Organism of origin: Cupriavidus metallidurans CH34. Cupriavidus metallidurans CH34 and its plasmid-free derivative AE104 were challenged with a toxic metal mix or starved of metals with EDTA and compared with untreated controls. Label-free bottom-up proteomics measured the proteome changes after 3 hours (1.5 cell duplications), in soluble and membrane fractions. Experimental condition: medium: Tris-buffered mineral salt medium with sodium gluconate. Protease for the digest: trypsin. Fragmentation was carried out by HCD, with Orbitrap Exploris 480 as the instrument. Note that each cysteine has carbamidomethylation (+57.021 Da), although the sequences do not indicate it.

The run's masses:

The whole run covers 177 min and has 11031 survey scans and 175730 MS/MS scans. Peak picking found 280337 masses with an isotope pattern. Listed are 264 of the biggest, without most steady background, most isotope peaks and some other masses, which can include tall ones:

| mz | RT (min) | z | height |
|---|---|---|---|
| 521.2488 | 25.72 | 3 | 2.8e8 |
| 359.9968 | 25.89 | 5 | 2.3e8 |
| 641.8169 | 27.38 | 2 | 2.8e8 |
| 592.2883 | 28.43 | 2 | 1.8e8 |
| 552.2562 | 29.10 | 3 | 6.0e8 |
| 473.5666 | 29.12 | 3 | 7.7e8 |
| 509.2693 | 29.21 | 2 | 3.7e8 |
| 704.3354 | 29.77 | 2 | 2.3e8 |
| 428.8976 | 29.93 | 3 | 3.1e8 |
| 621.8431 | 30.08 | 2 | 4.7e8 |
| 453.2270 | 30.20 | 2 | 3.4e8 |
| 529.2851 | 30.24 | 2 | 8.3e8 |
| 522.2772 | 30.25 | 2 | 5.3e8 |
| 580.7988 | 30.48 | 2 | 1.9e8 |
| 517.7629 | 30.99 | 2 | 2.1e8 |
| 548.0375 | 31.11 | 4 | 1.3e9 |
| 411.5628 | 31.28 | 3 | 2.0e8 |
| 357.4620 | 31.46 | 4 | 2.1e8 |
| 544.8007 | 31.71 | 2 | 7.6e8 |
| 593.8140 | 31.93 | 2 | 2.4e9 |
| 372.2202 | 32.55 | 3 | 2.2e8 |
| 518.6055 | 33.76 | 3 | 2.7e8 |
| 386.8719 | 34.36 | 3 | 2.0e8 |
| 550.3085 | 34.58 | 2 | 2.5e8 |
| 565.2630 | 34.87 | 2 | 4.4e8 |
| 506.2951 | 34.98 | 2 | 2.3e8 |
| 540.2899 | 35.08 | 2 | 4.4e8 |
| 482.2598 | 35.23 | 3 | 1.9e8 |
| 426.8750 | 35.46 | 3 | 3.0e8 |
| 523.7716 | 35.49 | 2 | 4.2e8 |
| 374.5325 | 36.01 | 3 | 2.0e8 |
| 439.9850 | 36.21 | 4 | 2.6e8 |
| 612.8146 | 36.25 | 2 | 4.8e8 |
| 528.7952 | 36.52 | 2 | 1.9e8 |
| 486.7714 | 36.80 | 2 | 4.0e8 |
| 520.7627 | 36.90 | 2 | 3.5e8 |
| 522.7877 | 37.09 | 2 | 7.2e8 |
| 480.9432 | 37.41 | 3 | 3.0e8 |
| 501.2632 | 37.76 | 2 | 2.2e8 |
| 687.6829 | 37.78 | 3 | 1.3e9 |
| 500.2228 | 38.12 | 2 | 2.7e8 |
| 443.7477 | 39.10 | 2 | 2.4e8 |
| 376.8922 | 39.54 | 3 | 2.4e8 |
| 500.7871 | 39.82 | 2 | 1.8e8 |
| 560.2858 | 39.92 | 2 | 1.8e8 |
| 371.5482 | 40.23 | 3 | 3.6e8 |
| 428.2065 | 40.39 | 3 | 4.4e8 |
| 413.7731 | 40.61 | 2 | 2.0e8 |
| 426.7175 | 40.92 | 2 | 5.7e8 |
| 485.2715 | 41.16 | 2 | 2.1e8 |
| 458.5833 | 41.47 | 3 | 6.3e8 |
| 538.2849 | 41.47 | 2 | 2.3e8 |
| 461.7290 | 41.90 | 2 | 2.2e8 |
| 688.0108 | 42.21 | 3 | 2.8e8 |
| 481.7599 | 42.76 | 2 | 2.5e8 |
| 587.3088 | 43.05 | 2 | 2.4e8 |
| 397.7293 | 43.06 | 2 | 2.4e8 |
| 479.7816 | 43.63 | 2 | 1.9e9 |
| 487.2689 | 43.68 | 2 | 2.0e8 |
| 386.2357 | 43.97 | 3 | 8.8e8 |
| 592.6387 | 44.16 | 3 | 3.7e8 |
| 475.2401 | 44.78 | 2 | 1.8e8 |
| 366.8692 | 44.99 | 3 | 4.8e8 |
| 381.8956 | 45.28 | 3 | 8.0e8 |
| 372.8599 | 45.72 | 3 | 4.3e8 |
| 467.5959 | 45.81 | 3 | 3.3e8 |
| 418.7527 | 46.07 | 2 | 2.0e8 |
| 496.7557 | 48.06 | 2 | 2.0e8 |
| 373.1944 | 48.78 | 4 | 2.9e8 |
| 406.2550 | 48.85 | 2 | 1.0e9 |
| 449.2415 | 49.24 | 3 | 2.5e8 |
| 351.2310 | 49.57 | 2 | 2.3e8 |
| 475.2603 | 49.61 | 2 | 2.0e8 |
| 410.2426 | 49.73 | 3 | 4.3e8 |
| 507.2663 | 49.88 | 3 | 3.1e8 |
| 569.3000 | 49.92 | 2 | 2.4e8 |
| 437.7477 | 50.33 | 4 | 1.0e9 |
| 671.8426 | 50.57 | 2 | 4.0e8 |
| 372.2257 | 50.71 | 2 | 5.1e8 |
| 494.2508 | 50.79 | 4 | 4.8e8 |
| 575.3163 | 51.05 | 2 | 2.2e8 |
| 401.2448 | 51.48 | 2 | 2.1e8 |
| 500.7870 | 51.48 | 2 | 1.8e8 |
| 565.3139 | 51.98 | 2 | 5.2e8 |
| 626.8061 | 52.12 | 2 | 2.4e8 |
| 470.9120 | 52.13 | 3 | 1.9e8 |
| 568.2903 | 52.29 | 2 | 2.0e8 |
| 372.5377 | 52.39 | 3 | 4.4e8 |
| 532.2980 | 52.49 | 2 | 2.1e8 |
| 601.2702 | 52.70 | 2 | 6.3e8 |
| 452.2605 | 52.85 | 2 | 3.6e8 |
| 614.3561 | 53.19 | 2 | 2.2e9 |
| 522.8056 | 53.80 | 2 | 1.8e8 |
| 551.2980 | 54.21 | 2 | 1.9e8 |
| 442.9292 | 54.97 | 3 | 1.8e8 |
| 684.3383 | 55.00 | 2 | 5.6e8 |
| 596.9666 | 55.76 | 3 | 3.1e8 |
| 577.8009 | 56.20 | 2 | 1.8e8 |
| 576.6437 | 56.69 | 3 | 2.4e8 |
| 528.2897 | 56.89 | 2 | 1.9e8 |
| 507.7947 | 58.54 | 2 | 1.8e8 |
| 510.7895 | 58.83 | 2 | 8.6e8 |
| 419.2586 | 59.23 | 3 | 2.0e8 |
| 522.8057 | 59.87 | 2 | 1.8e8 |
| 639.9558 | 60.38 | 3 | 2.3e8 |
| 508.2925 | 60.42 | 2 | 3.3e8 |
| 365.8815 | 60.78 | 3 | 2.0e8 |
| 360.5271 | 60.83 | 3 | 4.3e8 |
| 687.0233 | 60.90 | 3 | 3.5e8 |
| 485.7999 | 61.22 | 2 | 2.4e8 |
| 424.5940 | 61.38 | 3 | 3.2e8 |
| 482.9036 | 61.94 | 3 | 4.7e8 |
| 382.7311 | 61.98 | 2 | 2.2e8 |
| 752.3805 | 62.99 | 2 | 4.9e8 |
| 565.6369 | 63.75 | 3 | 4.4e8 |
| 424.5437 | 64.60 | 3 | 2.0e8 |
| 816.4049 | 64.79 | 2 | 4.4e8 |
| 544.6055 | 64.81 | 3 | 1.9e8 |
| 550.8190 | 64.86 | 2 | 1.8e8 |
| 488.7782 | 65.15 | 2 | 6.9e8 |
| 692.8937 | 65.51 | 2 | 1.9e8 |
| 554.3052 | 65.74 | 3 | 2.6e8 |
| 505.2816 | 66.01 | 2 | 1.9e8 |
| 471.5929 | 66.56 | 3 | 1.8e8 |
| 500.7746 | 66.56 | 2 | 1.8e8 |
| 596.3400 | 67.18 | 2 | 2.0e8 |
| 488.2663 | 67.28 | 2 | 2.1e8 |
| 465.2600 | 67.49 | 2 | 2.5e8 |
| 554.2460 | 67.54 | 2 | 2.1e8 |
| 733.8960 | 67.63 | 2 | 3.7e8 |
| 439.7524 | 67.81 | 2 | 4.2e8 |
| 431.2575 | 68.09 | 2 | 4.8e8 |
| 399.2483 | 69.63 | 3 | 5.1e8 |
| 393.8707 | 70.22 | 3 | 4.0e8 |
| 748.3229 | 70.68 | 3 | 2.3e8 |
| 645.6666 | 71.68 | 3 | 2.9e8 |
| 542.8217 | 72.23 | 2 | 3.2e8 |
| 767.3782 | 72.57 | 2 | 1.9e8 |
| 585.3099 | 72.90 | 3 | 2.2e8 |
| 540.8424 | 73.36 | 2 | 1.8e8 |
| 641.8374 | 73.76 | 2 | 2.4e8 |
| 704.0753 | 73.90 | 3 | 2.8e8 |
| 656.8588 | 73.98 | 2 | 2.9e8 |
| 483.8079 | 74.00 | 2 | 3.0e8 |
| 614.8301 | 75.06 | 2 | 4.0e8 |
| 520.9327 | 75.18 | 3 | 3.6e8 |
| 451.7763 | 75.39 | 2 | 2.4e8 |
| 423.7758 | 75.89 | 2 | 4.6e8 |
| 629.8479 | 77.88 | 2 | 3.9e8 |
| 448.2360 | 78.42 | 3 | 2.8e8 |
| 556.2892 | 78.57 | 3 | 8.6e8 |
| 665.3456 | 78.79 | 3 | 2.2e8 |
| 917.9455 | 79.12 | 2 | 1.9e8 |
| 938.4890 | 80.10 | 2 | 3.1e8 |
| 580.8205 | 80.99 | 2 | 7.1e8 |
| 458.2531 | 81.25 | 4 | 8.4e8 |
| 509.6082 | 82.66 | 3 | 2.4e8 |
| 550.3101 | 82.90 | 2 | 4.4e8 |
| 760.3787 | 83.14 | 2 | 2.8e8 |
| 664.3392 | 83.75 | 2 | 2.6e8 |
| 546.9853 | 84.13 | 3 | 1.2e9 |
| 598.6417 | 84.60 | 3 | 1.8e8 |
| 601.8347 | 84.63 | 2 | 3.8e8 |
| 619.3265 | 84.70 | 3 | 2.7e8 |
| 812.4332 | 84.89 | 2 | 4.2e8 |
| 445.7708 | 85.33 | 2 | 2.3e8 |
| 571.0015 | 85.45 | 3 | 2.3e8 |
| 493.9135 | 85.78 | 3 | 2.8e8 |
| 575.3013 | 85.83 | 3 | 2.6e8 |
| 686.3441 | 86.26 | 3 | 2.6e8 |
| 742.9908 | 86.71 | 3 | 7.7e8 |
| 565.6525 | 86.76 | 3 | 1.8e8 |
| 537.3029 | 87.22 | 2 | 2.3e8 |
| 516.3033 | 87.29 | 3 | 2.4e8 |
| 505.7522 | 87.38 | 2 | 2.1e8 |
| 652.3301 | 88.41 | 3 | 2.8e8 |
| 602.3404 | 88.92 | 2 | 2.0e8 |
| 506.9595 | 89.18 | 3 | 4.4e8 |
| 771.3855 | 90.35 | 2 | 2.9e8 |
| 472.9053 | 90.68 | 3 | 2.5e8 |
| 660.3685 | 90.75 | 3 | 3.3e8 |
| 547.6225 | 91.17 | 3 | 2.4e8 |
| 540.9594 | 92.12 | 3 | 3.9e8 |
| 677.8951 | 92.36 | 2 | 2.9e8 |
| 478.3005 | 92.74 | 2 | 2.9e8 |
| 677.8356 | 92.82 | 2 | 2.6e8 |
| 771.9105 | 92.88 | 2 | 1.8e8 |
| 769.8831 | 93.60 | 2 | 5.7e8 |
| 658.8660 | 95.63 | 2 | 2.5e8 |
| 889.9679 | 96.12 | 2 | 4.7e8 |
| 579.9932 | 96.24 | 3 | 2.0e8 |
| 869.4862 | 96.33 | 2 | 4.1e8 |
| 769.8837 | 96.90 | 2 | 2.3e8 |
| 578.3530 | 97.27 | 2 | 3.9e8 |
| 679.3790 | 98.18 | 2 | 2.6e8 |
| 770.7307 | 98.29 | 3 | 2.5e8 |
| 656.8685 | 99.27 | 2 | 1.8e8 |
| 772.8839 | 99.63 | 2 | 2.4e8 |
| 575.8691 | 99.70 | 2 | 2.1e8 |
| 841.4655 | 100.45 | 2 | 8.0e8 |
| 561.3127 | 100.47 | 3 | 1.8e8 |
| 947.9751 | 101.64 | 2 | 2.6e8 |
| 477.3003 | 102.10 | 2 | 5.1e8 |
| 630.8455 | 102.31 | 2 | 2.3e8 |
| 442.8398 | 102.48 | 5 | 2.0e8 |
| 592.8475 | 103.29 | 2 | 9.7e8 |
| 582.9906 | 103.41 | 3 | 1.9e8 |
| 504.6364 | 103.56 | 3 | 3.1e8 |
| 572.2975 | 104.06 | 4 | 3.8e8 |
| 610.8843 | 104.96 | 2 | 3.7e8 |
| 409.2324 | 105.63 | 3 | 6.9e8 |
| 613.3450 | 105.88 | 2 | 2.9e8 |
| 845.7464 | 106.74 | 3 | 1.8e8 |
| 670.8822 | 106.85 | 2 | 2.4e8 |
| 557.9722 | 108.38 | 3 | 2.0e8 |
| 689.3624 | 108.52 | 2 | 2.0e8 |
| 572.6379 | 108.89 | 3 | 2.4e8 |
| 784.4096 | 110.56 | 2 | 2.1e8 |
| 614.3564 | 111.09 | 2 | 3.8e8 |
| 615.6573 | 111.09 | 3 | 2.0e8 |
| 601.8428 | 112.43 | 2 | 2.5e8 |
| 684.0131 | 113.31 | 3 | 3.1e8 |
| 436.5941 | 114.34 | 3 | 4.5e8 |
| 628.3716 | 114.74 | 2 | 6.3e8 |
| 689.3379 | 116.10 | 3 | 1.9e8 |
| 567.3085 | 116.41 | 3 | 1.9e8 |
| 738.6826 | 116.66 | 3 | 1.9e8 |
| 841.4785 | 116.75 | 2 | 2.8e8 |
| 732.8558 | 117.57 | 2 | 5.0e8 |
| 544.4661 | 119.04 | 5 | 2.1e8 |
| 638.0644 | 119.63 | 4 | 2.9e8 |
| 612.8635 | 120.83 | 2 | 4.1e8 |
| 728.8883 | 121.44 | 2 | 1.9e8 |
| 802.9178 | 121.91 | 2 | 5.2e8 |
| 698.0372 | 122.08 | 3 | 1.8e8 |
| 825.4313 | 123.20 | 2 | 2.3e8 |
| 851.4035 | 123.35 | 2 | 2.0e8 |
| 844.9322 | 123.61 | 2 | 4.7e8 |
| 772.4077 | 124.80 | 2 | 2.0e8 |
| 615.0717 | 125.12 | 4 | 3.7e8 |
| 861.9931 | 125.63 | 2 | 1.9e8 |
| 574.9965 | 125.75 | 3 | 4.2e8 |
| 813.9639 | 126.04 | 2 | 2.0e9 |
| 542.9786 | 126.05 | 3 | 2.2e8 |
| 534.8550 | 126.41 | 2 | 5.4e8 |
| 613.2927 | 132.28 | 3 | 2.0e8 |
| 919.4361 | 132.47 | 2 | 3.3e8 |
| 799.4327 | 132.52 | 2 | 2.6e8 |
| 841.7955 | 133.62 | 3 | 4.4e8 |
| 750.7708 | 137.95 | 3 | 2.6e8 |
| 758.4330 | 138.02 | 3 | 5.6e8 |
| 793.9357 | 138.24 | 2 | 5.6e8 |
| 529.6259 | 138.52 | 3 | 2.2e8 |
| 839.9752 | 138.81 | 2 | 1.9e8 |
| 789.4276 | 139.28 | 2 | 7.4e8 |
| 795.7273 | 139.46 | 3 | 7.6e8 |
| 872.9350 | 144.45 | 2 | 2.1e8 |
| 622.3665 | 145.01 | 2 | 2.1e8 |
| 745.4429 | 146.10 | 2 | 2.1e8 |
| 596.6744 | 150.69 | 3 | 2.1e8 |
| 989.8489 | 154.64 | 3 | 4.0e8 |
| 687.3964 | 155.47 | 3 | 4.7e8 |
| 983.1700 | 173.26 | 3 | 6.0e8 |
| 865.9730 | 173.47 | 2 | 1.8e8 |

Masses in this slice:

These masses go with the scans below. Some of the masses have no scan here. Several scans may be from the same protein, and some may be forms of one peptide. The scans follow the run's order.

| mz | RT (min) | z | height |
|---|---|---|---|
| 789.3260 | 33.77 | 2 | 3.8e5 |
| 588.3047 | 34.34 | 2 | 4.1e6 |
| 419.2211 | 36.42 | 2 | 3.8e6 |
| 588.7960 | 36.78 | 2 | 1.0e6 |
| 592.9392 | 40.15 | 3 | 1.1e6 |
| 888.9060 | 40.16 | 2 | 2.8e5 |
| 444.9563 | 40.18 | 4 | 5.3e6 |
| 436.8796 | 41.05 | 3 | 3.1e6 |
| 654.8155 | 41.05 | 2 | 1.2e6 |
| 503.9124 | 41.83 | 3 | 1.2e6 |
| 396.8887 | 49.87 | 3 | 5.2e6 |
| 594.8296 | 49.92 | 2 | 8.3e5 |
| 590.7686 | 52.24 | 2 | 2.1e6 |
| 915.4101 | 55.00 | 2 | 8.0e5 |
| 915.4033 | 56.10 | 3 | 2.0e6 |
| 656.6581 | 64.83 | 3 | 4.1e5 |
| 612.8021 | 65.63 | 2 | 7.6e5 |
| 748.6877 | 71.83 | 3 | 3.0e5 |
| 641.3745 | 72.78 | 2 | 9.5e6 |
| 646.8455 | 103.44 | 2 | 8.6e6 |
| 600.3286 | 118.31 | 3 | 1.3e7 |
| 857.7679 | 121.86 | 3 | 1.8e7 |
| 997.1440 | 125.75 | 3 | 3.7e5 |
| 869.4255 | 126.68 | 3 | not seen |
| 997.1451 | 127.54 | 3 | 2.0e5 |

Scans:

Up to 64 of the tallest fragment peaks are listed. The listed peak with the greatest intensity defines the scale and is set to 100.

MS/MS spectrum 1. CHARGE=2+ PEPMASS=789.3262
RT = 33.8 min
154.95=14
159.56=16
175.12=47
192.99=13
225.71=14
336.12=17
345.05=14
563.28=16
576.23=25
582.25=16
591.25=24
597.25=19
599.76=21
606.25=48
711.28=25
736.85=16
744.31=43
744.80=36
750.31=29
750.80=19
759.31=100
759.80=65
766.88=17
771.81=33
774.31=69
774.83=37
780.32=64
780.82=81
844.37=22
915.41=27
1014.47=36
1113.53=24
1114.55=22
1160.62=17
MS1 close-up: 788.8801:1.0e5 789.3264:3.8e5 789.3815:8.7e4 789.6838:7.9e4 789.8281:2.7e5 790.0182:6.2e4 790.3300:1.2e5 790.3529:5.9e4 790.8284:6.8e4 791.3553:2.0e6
Labelled peaks: -
Suggested sequence: not identified

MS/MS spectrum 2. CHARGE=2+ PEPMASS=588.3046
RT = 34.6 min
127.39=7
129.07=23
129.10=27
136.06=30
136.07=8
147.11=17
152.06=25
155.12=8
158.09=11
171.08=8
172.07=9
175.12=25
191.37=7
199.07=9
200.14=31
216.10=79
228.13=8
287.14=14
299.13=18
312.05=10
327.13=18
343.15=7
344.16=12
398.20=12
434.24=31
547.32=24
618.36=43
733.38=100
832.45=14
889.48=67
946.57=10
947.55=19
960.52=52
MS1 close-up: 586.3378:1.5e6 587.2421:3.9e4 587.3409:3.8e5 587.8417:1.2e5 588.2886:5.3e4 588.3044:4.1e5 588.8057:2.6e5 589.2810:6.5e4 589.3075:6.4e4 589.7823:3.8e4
Labelled peaks:
- y1, 175.12
- y4, 434.24
- y5, 547.32
- y6, 618.36
- y7, 733.38
- y8, 832.45
- y9, 889.48
- y10, 960.52
- b2, 216.10
- b3, 287.14
- b4, 344.16
- y1-NH3, 158.09
- b2-NH3, 199.07
- b4-NH3, 327.13
- internal AG, 129.07
- internal AGV, 228.13
Suggested sequence: TNAGVDAISTAR
P(correct): 0.99
Source protein: Peptidase (Rmet_1050, Q1LPJ0)

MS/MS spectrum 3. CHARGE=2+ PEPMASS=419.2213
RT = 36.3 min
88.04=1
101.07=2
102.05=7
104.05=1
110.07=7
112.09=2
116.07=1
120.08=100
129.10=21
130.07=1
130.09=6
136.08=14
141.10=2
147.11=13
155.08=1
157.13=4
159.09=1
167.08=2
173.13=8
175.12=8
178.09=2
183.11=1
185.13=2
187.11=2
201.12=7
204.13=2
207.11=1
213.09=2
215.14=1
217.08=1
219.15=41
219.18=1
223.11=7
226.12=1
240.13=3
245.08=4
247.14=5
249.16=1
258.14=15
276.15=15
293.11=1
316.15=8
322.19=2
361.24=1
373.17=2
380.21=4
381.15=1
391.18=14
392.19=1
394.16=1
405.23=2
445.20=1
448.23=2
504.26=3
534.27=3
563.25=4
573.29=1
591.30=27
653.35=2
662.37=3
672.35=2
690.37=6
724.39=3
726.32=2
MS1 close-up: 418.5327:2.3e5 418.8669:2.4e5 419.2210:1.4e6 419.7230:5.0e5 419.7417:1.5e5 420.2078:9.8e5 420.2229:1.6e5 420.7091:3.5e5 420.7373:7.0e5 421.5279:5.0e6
Labelled peaks:
- y1, 147.11
- y2, 276.15
- y3, 391.18
- y4, 504.26
- y5, 591.30
- y6, 690.37
- b2, 247.14
- y1-H2O, 129.10
- y1-NH3, 130.09
- y2-H2O, 258.14
- y3-H2O, 373.17
- y5-H2O, 573.29
- y6-H2O, 672.35
- a2, 219.15
- internal SI-CO, 173.13
- internal SI-H2O, 183.11
- internal VS, 187.11
- internal SI, 201.12
- internal DE-CO, 217.08
- internal DE, 245.08
- internal SID, 316.15
- internal SIDE, 445.20
- immonium D, 88.04
- immonium E, 102.05
- immonium F, 120.08
Suggested sequence: FVSIDEK
P(correct): 0.99
Source protein: Peptidase (Rmet_1050, Q1LPJ0)

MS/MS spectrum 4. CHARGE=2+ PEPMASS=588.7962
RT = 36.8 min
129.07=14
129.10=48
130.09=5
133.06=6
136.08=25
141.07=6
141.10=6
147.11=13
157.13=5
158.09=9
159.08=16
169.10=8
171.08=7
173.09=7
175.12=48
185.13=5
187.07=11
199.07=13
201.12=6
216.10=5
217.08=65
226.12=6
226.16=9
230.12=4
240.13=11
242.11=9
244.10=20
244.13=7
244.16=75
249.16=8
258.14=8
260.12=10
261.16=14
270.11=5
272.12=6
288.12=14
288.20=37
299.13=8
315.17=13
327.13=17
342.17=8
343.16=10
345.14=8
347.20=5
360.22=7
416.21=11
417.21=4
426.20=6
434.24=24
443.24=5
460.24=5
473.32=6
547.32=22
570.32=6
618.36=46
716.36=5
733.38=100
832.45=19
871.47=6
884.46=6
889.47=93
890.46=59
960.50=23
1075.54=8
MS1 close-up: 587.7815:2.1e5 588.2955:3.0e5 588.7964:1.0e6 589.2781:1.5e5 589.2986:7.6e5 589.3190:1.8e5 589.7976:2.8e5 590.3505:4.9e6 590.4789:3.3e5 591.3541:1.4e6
Compared with scan 2, the neutral mass is about 0.98 Da heavier. Shared peaks include that scan's y1, y4, y5, y6, y7, y8, y9 and y10. Moved by the same mass: that scan's b2 to 217.08, b3 to 288.12, b4 to 345.14.
Labelled peaks:
- y1, 175.12
- y3, 347.20
- y4, 434.24
- y5, 547.32
- y6, 618.36
- y7, 733.38
- y8, 832.45
- y9, 889.47
- y10, 960.50
- y11, 1075.54
- b2, 217.08
- b3, 288.12
- b4, 345.14
- y1-NH3, 158.09
- y4-NH3, 417.21
- y7-NH3, 716.36
- y9-H2O, 871.47
- b2-H2O, 199.07
- b3-H2O, 270.11
- b4-H2O, 327.13
- b5-H2O, 426.20
- a3, 260.12
- internal AG, 129.07
- internal AI-CO, 157.13
- internal N[+0.9840]A-CO, 159.08
- internal TA, 173.09
- internal AI, 185.13
- internal N[+0.9840]A, 187.07
- internal IS, 201.12
- internal GVD, 272.12
- internal N[+0.9840]AGV, 343.16
Suggested sequence: TN[+0.9840]AGVDAISTAR
P(correct): 0.99
Source protein: Peptidase (Rmet_1050, Q1LPJ0)

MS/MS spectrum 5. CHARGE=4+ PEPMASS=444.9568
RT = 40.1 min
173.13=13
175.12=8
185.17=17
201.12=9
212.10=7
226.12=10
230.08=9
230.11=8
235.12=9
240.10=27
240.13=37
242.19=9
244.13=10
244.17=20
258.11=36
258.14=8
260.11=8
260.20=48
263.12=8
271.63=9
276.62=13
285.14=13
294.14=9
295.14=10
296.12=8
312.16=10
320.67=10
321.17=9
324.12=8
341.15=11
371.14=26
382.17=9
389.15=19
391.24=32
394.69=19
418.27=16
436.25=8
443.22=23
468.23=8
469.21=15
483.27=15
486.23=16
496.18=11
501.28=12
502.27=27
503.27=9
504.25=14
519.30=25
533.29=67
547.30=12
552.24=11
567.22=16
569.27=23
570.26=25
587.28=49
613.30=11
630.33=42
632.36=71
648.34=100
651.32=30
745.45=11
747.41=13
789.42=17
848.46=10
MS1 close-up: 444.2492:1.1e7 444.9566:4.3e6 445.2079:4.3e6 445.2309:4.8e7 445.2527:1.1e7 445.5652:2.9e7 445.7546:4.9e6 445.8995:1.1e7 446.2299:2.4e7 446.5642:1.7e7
Labelled peaks:
- y1, 175.12
- y5, 504.25
- y6, 651.32
- y7^2+, 394.69
- y8^2+, 443.22
- b4, 496.18
- b5, 567.22
- y5-H2O, 486.23
- b6-NH3^2+, 324.12
Suggested sequence: DQHDAPLDPHFSGQGR
P(correct): 0.90
Source protein: Protocatechuate (Dihdydroxy benzoate) 3,4-dioxygenase, beta subunit (pcaH, Q1LG45)
Likely interfering peptide: NDKQTVEQMLK (3+, m/z 445.23): b2 230.08, y2 260.20, y3 391.24, y4 519.30, b5 587.28, y5 648.34, y6 747.41

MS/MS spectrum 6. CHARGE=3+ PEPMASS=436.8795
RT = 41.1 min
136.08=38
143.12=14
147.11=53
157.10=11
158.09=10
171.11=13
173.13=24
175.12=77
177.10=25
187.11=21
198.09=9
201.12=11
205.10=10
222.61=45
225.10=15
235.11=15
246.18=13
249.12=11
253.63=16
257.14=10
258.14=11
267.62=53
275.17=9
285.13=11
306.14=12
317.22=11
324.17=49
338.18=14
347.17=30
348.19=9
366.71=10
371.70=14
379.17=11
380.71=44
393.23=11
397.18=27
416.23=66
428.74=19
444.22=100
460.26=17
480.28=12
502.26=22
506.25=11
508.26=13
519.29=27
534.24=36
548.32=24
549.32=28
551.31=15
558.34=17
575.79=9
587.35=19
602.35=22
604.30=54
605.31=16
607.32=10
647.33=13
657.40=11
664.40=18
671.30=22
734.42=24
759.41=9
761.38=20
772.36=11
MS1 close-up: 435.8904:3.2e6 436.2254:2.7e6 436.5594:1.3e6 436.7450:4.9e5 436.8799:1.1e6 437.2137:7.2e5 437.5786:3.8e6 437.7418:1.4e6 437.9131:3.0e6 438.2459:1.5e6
Labelled peaks:
- y1, 175.12
- y3, 347.17
- y4, 444.22
- y4^2+, 222.61
- b4, 460.26
- b5, 607.32
- y1-NH3, 158.09
- internal TVF, 348.19
Suggested sequence: KMTVFEEPGDR
P(correct): 0.98
Source protein: Peptidase (Rmet_1050, Q1LPJ0)

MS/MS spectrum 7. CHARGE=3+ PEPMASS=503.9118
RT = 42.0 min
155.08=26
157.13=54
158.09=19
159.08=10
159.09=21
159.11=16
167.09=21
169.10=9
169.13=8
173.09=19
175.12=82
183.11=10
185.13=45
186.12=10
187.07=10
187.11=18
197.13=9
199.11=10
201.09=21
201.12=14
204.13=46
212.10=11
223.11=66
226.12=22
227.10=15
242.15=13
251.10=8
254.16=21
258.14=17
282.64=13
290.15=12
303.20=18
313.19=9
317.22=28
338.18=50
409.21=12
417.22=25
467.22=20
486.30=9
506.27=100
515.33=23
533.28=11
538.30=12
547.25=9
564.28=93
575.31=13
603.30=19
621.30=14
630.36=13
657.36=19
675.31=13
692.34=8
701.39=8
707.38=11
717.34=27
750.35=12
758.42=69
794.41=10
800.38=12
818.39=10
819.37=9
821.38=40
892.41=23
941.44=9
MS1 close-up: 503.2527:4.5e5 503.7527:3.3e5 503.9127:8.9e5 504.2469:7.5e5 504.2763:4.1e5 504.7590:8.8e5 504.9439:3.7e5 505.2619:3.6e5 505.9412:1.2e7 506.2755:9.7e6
Labelled peaks:
- y1, 175.12
- y2, 338.18
- y3, 467.22
- y4, 564.28
- y4^2+, 282.64
- y5, 692.34
- y8^2+, 547.25
- b2, 254.16
- b3, 417.22
- b4, 603.30
- b5, 717.34
- b6, 818.39
- y1-NH3, 158.09
- y5-NH3, 675.31
- b6-H2O, 800.38
- a4, 575.31
- immonium W, 159.09
Suggested sequence: RPYWNTQPEYR
P(correct): 0.99
Source protein: Protocatechuate (Dihdydroxy benzoate) 3,4-dioxygenase, beta subunit (pcaH, Q1LG45)
Likely interfering peptide: SYGADGLAVR (2+, m/z 504.76): b2 251.10, y5 515.33, y6 630.36, y7 701.39, y8 758.42

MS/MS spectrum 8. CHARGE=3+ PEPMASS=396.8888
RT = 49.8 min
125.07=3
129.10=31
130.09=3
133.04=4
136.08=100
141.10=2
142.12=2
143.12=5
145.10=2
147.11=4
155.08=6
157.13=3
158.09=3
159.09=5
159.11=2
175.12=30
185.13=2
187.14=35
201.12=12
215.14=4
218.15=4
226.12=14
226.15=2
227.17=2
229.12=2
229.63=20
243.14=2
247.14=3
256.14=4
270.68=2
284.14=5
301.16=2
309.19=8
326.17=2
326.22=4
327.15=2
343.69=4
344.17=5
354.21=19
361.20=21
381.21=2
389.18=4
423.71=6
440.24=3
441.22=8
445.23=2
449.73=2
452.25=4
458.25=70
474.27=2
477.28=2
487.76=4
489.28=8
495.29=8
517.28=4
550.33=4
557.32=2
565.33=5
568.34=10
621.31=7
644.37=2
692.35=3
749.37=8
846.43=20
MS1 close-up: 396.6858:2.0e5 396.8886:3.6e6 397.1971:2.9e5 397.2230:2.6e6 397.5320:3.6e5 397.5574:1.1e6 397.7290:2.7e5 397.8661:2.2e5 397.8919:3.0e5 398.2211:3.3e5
Labelled peaks:
- y1, 175.12
- y2, 361.20
- y3, 458.25
- y3^2+, 229.63
- y5, 692.35
- y6, 749.37
- y7, 846.43
- y7^2+, 423.71
- y8^2+, 487.76
- b2, 215.14
- b6, 568.34
- y1-NH3, 158.09
- y2-NH3, 344.17
- y3-H2O, 440.24
- y3-NH3, 441.22
- b6-H2O, 550.33
- a2, 187.14
- internal PG, 155.08
- internal PGA, 226.12
- internal KP, 226.15
- internal PW-CO, 256.14
- internal PW, 284.14
- internal KPGA, 354.21
- internal PGAY, 389.18
- immonium Y, 136.08
- immonium W, 159.09
Suggested sequence: TIKPGAYPWR
P(correct): 0.99
Source protein: Protocatechuate (Dihdydroxy benzoate) 3,4-dioxygenase, beta subunit (pcaH, Q1LG45)

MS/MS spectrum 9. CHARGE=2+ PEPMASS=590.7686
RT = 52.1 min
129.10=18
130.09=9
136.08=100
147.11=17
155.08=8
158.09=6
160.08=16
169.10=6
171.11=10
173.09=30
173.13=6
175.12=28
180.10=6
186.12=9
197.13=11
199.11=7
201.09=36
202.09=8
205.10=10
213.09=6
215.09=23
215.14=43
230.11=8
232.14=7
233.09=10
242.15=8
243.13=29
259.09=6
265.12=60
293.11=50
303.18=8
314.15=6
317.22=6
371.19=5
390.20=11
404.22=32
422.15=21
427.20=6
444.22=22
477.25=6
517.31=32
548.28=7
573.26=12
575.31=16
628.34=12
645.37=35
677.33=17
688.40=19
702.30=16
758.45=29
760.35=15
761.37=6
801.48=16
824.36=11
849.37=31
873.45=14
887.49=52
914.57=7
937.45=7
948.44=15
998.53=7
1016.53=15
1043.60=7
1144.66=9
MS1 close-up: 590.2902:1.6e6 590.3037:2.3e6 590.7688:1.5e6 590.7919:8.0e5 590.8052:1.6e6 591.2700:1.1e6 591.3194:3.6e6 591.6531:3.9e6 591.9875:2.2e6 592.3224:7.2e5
Labelled peaks:
- y1, 175.12
- y4, 444.22
- y5, 573.26
- y6, 702.30
- y7, 849.37
- y8, 948.44
- b2, 233.09
- y1-NH3, 158.09
- y4-NH3, 427.20
- b2-H2O, 215.09
- b3-H2O, 314.15
- a2, 205.10
Suggested sequence: MTVFEEPGDR
P(correct): 0.99
Source protein: Peptidase (Rmet_1050, Q1LPJ0)
Likely interfering peptide: YEELQITAGR (2+, m/z 590.30): y2 232.14, b2 293.11, y3 303.18, y4 404.22, b3 422.15, y5 517.31, y6 645.37, y7 758.45, y8 887.49, y9 1016.53

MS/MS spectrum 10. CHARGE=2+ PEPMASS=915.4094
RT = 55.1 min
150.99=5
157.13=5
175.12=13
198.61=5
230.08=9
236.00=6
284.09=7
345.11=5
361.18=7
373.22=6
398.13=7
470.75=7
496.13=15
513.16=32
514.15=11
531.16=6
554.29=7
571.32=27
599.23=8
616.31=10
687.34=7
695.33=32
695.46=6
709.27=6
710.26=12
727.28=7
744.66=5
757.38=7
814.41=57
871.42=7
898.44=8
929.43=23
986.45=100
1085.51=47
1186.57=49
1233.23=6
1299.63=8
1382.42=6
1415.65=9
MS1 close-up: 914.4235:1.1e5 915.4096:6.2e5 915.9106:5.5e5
Labelled peaks:
- y1, 175.12
- y3, 361.18
- y5, 571.32
- y7, 757.38
- y8, 814.41
- y9, 929.43
- y10, 986.45
- y11, 1085.51
- y12, 1186.57
- y13, 1299.63
- b5, 531.16
- y5-NH3, 554.29
- b3-H2O, 284.09
- b4-H2O, 398.13
- b5-H2O, 513.16
- b5-NH3, 514.15
- b7-H2O, 727.28
- internal DN, 230.08
Suggested sequence: EGDNDLTVGN[+0.9840]GGEPIGER
P(correct): 0.99
Source protein: Protocatechuate (Dihdydroxy benzoate) 3,4-dioxygenase, beta subunit (pcaH, Q1LG45)

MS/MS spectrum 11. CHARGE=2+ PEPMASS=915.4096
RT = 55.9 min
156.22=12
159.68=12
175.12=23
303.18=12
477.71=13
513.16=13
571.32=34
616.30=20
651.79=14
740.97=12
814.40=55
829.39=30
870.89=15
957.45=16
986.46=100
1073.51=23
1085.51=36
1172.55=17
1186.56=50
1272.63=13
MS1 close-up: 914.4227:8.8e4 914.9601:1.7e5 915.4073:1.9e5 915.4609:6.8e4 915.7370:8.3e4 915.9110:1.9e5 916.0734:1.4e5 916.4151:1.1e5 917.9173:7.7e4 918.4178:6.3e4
The same precursor as scan 10. Recurring here: scan 10's y1, y5, y8, y10, y11 and y12.
Labelled peaks:
- y1, 175.12
- y5, 571.32
- y8, 814.40
- y10, 986.46
- y11, 1085.51
- y12, 1186.56
- b5-H2O, 513.16
Suggested sequence: EGDNDLTVGN[+0.9840]GGEPIGER
P(correct): 0.90
Source protein: Protocatechuate (Dihdydroxy benzoate) 3,4-dioxygenase, beta subunit (pcaH, Q1LG45)

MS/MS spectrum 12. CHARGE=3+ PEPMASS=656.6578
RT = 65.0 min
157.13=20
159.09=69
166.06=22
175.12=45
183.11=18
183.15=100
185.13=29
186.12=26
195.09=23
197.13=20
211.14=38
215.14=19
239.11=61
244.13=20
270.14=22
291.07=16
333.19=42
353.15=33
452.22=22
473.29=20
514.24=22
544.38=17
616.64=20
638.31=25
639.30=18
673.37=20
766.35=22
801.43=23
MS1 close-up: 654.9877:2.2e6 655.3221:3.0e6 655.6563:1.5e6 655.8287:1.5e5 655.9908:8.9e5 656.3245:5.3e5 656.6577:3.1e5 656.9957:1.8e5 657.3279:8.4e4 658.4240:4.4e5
Labelled peaks: -
Suggested sequence: not identified

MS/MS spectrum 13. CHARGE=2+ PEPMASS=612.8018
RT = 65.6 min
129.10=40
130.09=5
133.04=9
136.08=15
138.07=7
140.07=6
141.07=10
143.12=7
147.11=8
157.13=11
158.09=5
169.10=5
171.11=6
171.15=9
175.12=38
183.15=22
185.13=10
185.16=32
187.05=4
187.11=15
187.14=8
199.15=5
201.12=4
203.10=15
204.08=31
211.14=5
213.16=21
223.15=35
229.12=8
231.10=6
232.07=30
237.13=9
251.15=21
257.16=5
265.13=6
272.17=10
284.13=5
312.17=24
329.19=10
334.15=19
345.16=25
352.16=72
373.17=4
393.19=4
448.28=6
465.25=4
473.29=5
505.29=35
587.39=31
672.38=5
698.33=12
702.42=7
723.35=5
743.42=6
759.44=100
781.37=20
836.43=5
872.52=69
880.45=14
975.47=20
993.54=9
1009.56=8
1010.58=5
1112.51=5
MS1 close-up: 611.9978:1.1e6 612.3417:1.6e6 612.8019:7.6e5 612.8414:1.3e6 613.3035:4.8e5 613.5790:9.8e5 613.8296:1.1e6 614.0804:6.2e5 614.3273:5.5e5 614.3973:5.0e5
Labelled peaks:
- y1, 147.11
- y4, 448.28
- y7, 781.37
- y8, 880.45
- y9, 993.54
- b2, 232.07
- b3, 345.16
- y1-H2O, 129.10
- y1-NH3, 130.09
- a1, 133.04
- a2, 204.08
Suggested sequence: CALVSMDSTLK
P(correct): 0.99
Source protein: Peptidase (Rmet_1050, Q1LPJ0)

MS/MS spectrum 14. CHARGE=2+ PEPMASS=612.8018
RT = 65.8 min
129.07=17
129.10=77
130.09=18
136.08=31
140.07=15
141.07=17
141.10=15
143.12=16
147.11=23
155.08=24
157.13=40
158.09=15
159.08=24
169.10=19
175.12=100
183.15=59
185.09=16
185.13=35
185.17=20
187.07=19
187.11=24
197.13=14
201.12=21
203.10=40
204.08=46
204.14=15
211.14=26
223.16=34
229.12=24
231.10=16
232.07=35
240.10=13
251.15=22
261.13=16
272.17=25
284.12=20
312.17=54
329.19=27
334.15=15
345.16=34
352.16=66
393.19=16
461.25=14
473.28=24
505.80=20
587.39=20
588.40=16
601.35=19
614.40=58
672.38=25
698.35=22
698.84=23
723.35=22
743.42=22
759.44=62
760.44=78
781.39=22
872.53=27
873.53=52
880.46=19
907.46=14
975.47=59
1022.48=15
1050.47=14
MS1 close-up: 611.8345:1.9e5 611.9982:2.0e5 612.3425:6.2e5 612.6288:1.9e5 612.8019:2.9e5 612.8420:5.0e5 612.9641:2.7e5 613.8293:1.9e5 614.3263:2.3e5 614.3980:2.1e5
The same precursor as scan 13 and at about the same time. Shared peaks include that scan's b2, b3, y1, y7 and y8.
Labelled peaks:
- y1, 147.11
- y7, 781.39
- y8, 880.46
- b2, 232.07
- b3, 345.16
- y1-H2O, 129.10
- y1-NH3, 130.09
- a2, 204.08
Suggested sequence: CALVSMDSTLK
P(correct): 0.90
Source protein: Peptidase (Rmet_1050, Q1LPJ0)

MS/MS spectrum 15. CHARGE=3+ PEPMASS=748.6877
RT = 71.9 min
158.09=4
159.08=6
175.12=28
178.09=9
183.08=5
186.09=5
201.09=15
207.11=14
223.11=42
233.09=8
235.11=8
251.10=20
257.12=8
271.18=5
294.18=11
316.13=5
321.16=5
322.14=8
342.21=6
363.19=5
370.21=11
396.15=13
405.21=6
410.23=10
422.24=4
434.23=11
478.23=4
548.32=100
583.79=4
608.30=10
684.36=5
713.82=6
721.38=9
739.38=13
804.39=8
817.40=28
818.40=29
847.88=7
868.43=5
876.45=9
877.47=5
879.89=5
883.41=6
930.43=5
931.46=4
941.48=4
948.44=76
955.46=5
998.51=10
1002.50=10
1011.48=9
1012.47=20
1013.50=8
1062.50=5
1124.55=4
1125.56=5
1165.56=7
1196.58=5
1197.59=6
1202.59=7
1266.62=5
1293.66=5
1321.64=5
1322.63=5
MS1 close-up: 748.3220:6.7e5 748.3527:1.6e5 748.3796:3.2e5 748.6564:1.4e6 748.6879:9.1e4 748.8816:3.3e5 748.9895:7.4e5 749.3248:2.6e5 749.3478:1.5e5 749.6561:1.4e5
Labelled peaks: -
Suggested sequence: not identified

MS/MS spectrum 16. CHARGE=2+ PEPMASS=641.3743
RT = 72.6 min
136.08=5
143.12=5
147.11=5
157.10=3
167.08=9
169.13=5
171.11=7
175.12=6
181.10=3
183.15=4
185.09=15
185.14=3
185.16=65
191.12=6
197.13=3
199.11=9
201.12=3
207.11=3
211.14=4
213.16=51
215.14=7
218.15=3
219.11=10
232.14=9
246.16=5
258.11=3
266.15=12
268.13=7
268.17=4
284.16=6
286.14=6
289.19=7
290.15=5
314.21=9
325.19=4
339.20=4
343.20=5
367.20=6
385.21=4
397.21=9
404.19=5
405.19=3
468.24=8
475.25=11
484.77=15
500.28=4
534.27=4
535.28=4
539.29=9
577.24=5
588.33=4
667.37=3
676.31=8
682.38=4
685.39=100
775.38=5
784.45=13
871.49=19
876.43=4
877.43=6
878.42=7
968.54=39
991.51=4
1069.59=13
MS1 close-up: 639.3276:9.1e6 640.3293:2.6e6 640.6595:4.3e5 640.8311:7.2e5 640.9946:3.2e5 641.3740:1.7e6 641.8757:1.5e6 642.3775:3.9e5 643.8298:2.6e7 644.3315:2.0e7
Labelled peaks:
- y1, 147.11
- y2, 218.15
- y3, 289.19
- y5, 475.25
- y6, 588.33
- y7, 685.39
- y7^2+, 343.20
- y8, 784.45
- y9, 871.49
- y10, 968.54
- y10^2+, 484.77
- y11, 1069.59
- b2, 213.16
- b3, 314.21
- y2-NH3, 201.12
- y7-H2O, 667.37
- a2, 185.16
- internal LG-CO, 143.12
- internal PS-CO, 157.10
- internal PS-H2O, 167.08
- internal VP-CO, 169.13
- internal LG, 171.11
- internal TP-H2O, 181.10
- internal PL-CO, 183.15
- internal PS, 185.09
- internal VP, 197.13
- internal TP, 199.11
- internal PL, 211.14
- internal IT, 215.14
- internal GEA, 258.11
- internal PSV-H2O, 266.15
- internal TPS-H2O, 268.13
- internal PLG, 268.17
- internal PSV, 284.16
- internal TPS, 286.14
- internal TPSV, 385.21
- internal PLGE, 397.21
- internal PLGEA, 468.24
Suggested sequence: VITPSVPLGEAAK
P(correct): 0.99
Source protein: Peptidase (Rmet_1050, Q1LPJ0)

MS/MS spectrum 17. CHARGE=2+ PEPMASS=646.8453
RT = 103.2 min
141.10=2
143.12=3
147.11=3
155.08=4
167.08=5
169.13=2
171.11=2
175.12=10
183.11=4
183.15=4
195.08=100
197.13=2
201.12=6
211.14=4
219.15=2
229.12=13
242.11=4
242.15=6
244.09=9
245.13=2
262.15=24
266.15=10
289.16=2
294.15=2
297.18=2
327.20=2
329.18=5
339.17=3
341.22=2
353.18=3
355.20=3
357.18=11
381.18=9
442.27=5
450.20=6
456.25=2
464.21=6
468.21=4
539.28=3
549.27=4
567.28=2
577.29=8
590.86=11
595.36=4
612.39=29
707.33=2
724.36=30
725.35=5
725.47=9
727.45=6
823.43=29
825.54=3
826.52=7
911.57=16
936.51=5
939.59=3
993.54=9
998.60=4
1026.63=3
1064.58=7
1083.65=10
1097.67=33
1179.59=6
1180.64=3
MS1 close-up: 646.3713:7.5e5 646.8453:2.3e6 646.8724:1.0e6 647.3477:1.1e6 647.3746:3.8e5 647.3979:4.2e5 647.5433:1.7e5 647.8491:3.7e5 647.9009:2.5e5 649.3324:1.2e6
Labelled peaks:
- y1, 175.12
- y2, 262.15
- y4, 464.21
- y5, 577.29
- y6, 724.36
- y7, 823.43
- y8, 936.51
- y9, 993.54
- y10, 1064.58
- y11, 1179.59
- b2, 229.12
- b4, 357.18
- y2-NH3, 245.13
- y6-NH3, 707.33
- b4-H2O, 339.17
- a2, 201.12
- a4, 329.18
- internal AGL, 242.15
- internal DAG, 244.09
- internal AGLV, 341.22
Suggested sequence: LDAGLVFLSDSR
P(correct): 0.99
Source protein: Peptidase (Rmet_1050, Q1LPJ0)

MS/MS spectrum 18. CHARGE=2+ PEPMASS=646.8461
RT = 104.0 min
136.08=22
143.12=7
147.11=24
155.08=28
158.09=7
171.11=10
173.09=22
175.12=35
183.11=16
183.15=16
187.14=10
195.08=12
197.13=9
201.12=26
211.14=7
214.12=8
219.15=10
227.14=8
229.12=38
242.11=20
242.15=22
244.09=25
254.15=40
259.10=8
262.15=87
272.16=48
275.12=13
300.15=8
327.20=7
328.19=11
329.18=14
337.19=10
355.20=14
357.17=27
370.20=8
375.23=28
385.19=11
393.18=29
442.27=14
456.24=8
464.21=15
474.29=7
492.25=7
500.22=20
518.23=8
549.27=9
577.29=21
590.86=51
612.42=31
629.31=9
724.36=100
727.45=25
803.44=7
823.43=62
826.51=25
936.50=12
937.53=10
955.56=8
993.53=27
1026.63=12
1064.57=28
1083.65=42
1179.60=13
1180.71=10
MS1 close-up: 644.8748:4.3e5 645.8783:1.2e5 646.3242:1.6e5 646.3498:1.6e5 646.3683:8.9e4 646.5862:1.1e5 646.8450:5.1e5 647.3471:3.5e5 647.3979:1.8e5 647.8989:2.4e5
Same precursor as scan 17. The peaks in common include that scan's y4, y5, y6, y7, y8, y9, y10 and y11.
Labelled peaks:
- y1, 175.12
- y2, 262.15
- y4, 464.21
- y5, 577.29
- y6, 724.36
- y7, 823.43
- y8, 936.50
- y9, 993.53
- y10, 1064.57
- y11, 1179.60
- b2, 229.12
- b3, 300.15
- b4, 357.17
- y1-NH3, 158.09
- a2, 201.12
- a3, 272.16
- a4, 329.18
- internal GL-CO, 143.12
- internal GL, 171.11
- internal AGL, 242.15
- internal DAG, 244.09
Suggested sequence: LDAGLVFLSDSR
P(correct): 0.99
Source protein: Peptidase (Rmet_1050, Q1LPJ0)

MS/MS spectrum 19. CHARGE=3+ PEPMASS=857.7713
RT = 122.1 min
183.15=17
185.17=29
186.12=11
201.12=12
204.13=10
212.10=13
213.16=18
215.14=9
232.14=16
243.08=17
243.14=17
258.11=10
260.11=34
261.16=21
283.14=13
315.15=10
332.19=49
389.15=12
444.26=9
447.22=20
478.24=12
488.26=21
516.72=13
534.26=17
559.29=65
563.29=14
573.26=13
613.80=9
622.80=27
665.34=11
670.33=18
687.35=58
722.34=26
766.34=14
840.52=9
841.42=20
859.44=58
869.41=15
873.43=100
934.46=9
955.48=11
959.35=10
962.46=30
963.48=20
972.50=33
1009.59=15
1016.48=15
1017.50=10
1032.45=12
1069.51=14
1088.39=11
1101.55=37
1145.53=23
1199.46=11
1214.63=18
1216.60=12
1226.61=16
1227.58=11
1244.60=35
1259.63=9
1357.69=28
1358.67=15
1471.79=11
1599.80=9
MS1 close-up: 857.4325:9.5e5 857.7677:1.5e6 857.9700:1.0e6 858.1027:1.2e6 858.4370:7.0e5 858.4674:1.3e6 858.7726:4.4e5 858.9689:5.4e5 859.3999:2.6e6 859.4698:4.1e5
Labelled peaks:
- y2, 232.14
- y5, 488.26
- y6, 559.29
- y7, 687.35
- y8, 873.43
- y9, 972.50
- y10, 1101.55
- y11, 1214.63
- b2, 213.16
- b7, 766.34
- b9, 962.46
- b12, 1244.60
- b12^2+, 622.80
- b13, 1357.69
- b15, 1599.80
- y7-NH3, 670.33
- y9-NH3, 955.48
- y9-NH3^2+, 478.24
- b12-NH3, 1227.58
- b12-H2O^2+, 613.80
- b16-NH3^2+, 841.42
- b17-NH3^2+, 934.46
- a2, 185.17
- a12, 1216.60
- internal PN, 212.10
- internal IE-CO, 215.14
- internal IE, 243.14
- internal PNA, 283.14
- internal WQ, 315.15
Suggested sequence: VLDEN[+0.9840]GHPVPNALIEVWQANAAGR
P(correct): 0.90
Source protein: Protocatechuate (Dihdydroxy benzoate) 3,4-dioxygenase, beta subunit (pcaH, Q1LG45)

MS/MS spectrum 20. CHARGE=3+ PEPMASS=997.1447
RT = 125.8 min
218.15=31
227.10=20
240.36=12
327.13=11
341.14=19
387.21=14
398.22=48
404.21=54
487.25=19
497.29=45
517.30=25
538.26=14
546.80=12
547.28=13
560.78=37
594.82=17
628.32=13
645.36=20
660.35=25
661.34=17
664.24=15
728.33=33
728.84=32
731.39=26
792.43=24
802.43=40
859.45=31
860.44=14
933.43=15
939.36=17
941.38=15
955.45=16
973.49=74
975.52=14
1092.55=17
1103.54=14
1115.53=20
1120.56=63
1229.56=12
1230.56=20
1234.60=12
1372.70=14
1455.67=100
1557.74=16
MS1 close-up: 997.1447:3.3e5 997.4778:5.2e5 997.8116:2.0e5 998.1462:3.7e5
Labelled peaks:
- y2, 218.15
- y4, 404.21
- y5, 517.30
- y6, 645.36
- y7, 792.43
- y9, 1115.53
- y10, 1229.56
- y12, 1455.67
- y12^2+, 728.33
- b3, 398.22
- b4, 497.29
- b5, 660.35
- b6, 731.39
- b7, 802.43
- b8, 859.45
- b9, 973.49
- b9^2+, 487.25
- b10, 1120.56
- b10^2+, 560.78
- y6-NH3, 628.32
- b10-NH3, 1103.54
- internal PE, 227.10
- internal PEN, 341.14
- internal PENCY, 664.24
Suggested sequence: LFHVYAAGNFIEATPENCYFQIGEAK
P(correct): 0.99
Source protein: Peptidase (Rmet_1050, Q1LPJ0)

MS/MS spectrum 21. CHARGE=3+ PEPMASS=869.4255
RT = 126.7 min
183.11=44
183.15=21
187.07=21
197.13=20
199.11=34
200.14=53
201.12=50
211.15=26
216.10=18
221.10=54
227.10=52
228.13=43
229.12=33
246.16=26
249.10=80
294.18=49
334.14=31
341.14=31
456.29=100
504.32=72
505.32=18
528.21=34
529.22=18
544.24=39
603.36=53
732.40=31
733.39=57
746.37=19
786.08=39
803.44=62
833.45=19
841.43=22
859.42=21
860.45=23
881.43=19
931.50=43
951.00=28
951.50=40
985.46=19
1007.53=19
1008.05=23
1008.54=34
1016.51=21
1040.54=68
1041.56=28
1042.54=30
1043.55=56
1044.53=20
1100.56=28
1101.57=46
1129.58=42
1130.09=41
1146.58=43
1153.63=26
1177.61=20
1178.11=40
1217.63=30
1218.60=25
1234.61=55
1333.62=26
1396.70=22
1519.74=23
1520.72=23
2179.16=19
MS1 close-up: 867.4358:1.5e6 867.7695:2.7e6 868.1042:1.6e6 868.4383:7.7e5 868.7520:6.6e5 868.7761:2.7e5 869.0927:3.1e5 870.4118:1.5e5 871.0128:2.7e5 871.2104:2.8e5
Labelled peaks:
- y2, 246.16
- y4, 456.29
- y5, 603.36
- y6, 732.40
- y7, 803.44
- y8, 931.50
- y10, 1146.58
- y11, 1217.63
- b2, 228.13
- b8, 859.42
- y9-H2O, 1041.56
- y9-NH3, 1042.54
- y10-NH3, 1129.58
- b5-NH3, 544.24
- b8-H2O, 841.43
- a2, 200.14
- internal FGE, 334.14
- internal NPE, 341.14
- internal PEWD, 528.21
- y9-NH3 iso1, 1043.55
Suggested sequence: QVFGEIANPEWDASQQAEFPLAR with an M+3 precursor
P(correct): 0.90
Source protein: Peptidase (Rmet_1050, Q1LPJ0)

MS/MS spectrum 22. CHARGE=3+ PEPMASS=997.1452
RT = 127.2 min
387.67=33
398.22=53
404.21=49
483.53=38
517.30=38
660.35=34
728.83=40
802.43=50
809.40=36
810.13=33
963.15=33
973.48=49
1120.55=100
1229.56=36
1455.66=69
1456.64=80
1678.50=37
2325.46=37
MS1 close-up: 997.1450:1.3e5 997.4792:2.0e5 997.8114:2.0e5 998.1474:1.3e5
The same precursor as scan 20. Shared peaks include that scan's b5, b7, b9, b10, y4, y5, y10 and y12.
Labelled peaks:
- y4, 404.21
- y5, 517.30
- y10, 1229.56
- y12, 1455.66
- b3, 398.22
- b5, 660.35
- b7, 802.43
- b9, 973.48
- b10, 1120.55
Suggested sequence: LFHVYAAGNFIEATPENCYFQIGEAK
P(correct): 0.90
Source protein: Peptidase (Rmet_1050, Q1LPJ0)

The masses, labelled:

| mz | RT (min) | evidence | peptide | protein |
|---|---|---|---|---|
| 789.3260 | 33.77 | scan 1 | unknown | - |
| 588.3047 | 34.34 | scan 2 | TNAGVDAISTAR | Peptidase (Q1LPJ0) |
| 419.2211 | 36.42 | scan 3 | FVSIDEK | Peptidase (Q1LPJ0) |
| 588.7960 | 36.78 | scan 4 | TN[+0.9840]AGVDAISTAR | Peptidase (Q1LPJ0) |
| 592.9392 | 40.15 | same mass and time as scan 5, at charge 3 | DQHDAPLDPHFSGQGR | pcaH |
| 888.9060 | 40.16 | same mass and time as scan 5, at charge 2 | DQHDAPLDPHFSGQGR | pcaH |
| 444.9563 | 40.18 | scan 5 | DQHDAPLDPHFSGQGR | pcaH |
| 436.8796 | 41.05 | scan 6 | KMTVFEEPGDR | Peptidase (Q1LPJ0) |
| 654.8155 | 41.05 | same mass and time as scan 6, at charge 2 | KMTVFEEPGDR | Peptidase (Q1LPJ0) |
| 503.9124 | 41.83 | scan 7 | RPYWNTQPEYR | pcaH |
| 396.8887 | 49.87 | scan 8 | TIKPGAYPWR | pcaH |
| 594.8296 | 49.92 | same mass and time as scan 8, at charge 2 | TIKPGAYPWR | pcaH |
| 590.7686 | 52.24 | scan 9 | MTVFEEPGDR | Peptidase (Q1LPJ0) |
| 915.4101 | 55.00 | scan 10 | EGDNDLTVGN[+0.9840]GGEPIGER | pcaH |
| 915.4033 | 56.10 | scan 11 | EGDNDLTVGN[+0.9840]GGEPIGER | pcaH |
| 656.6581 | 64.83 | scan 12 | unknown | - |
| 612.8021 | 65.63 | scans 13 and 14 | CALVSMDSTLK | Peptidase (Q1LPJ0) |
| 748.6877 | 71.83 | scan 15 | unknown | - |
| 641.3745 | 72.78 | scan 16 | VITPSVPLGEAAK | Peptidase (Q1LPJ0) |
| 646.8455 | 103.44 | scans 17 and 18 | LDAGLVFLSDSR | Peptidase (Q1LPJ0) |
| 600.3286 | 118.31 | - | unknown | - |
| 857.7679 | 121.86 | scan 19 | VLDEN[+0.9840]GHPVPNALIEVWQANAAGR | pcaH |
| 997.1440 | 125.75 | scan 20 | LFHVYAAGNFIEATPENCYFQIGEAK | Peptidase (Q1LPJ0) |
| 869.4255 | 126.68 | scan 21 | QVFGEIANPEWDASQQAEFPLAR with an M+3 precursor | Peptidase (Q1LPJ0) |
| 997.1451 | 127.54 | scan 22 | LFHVYAAGNFIEATPENCYFQIGEAK | Peptidase (Q1LPJ0) |

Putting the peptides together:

- Scans 2, 3, 4, 6, 9, 13, 14, 16, 17, 18, 20, 21 and 22: 9 peptides of Peptidase (Rmet_1050, Q1LPJ0). These scans cover residues 9-43, 125-150, 159-182, 206-212 and 229-251 of its 268 residues.
- Scans 5, 7, 8, 10, 11 and 19: 5 peptides of Protocatechuate (Dihdydroxy benzoate) 3,4-dioxygenase, beta subunit (pcaH, Q1LG45). These scans cover residues 13-23, 61-78, 85-108, 114-129 and 142-151 of its 237 residues.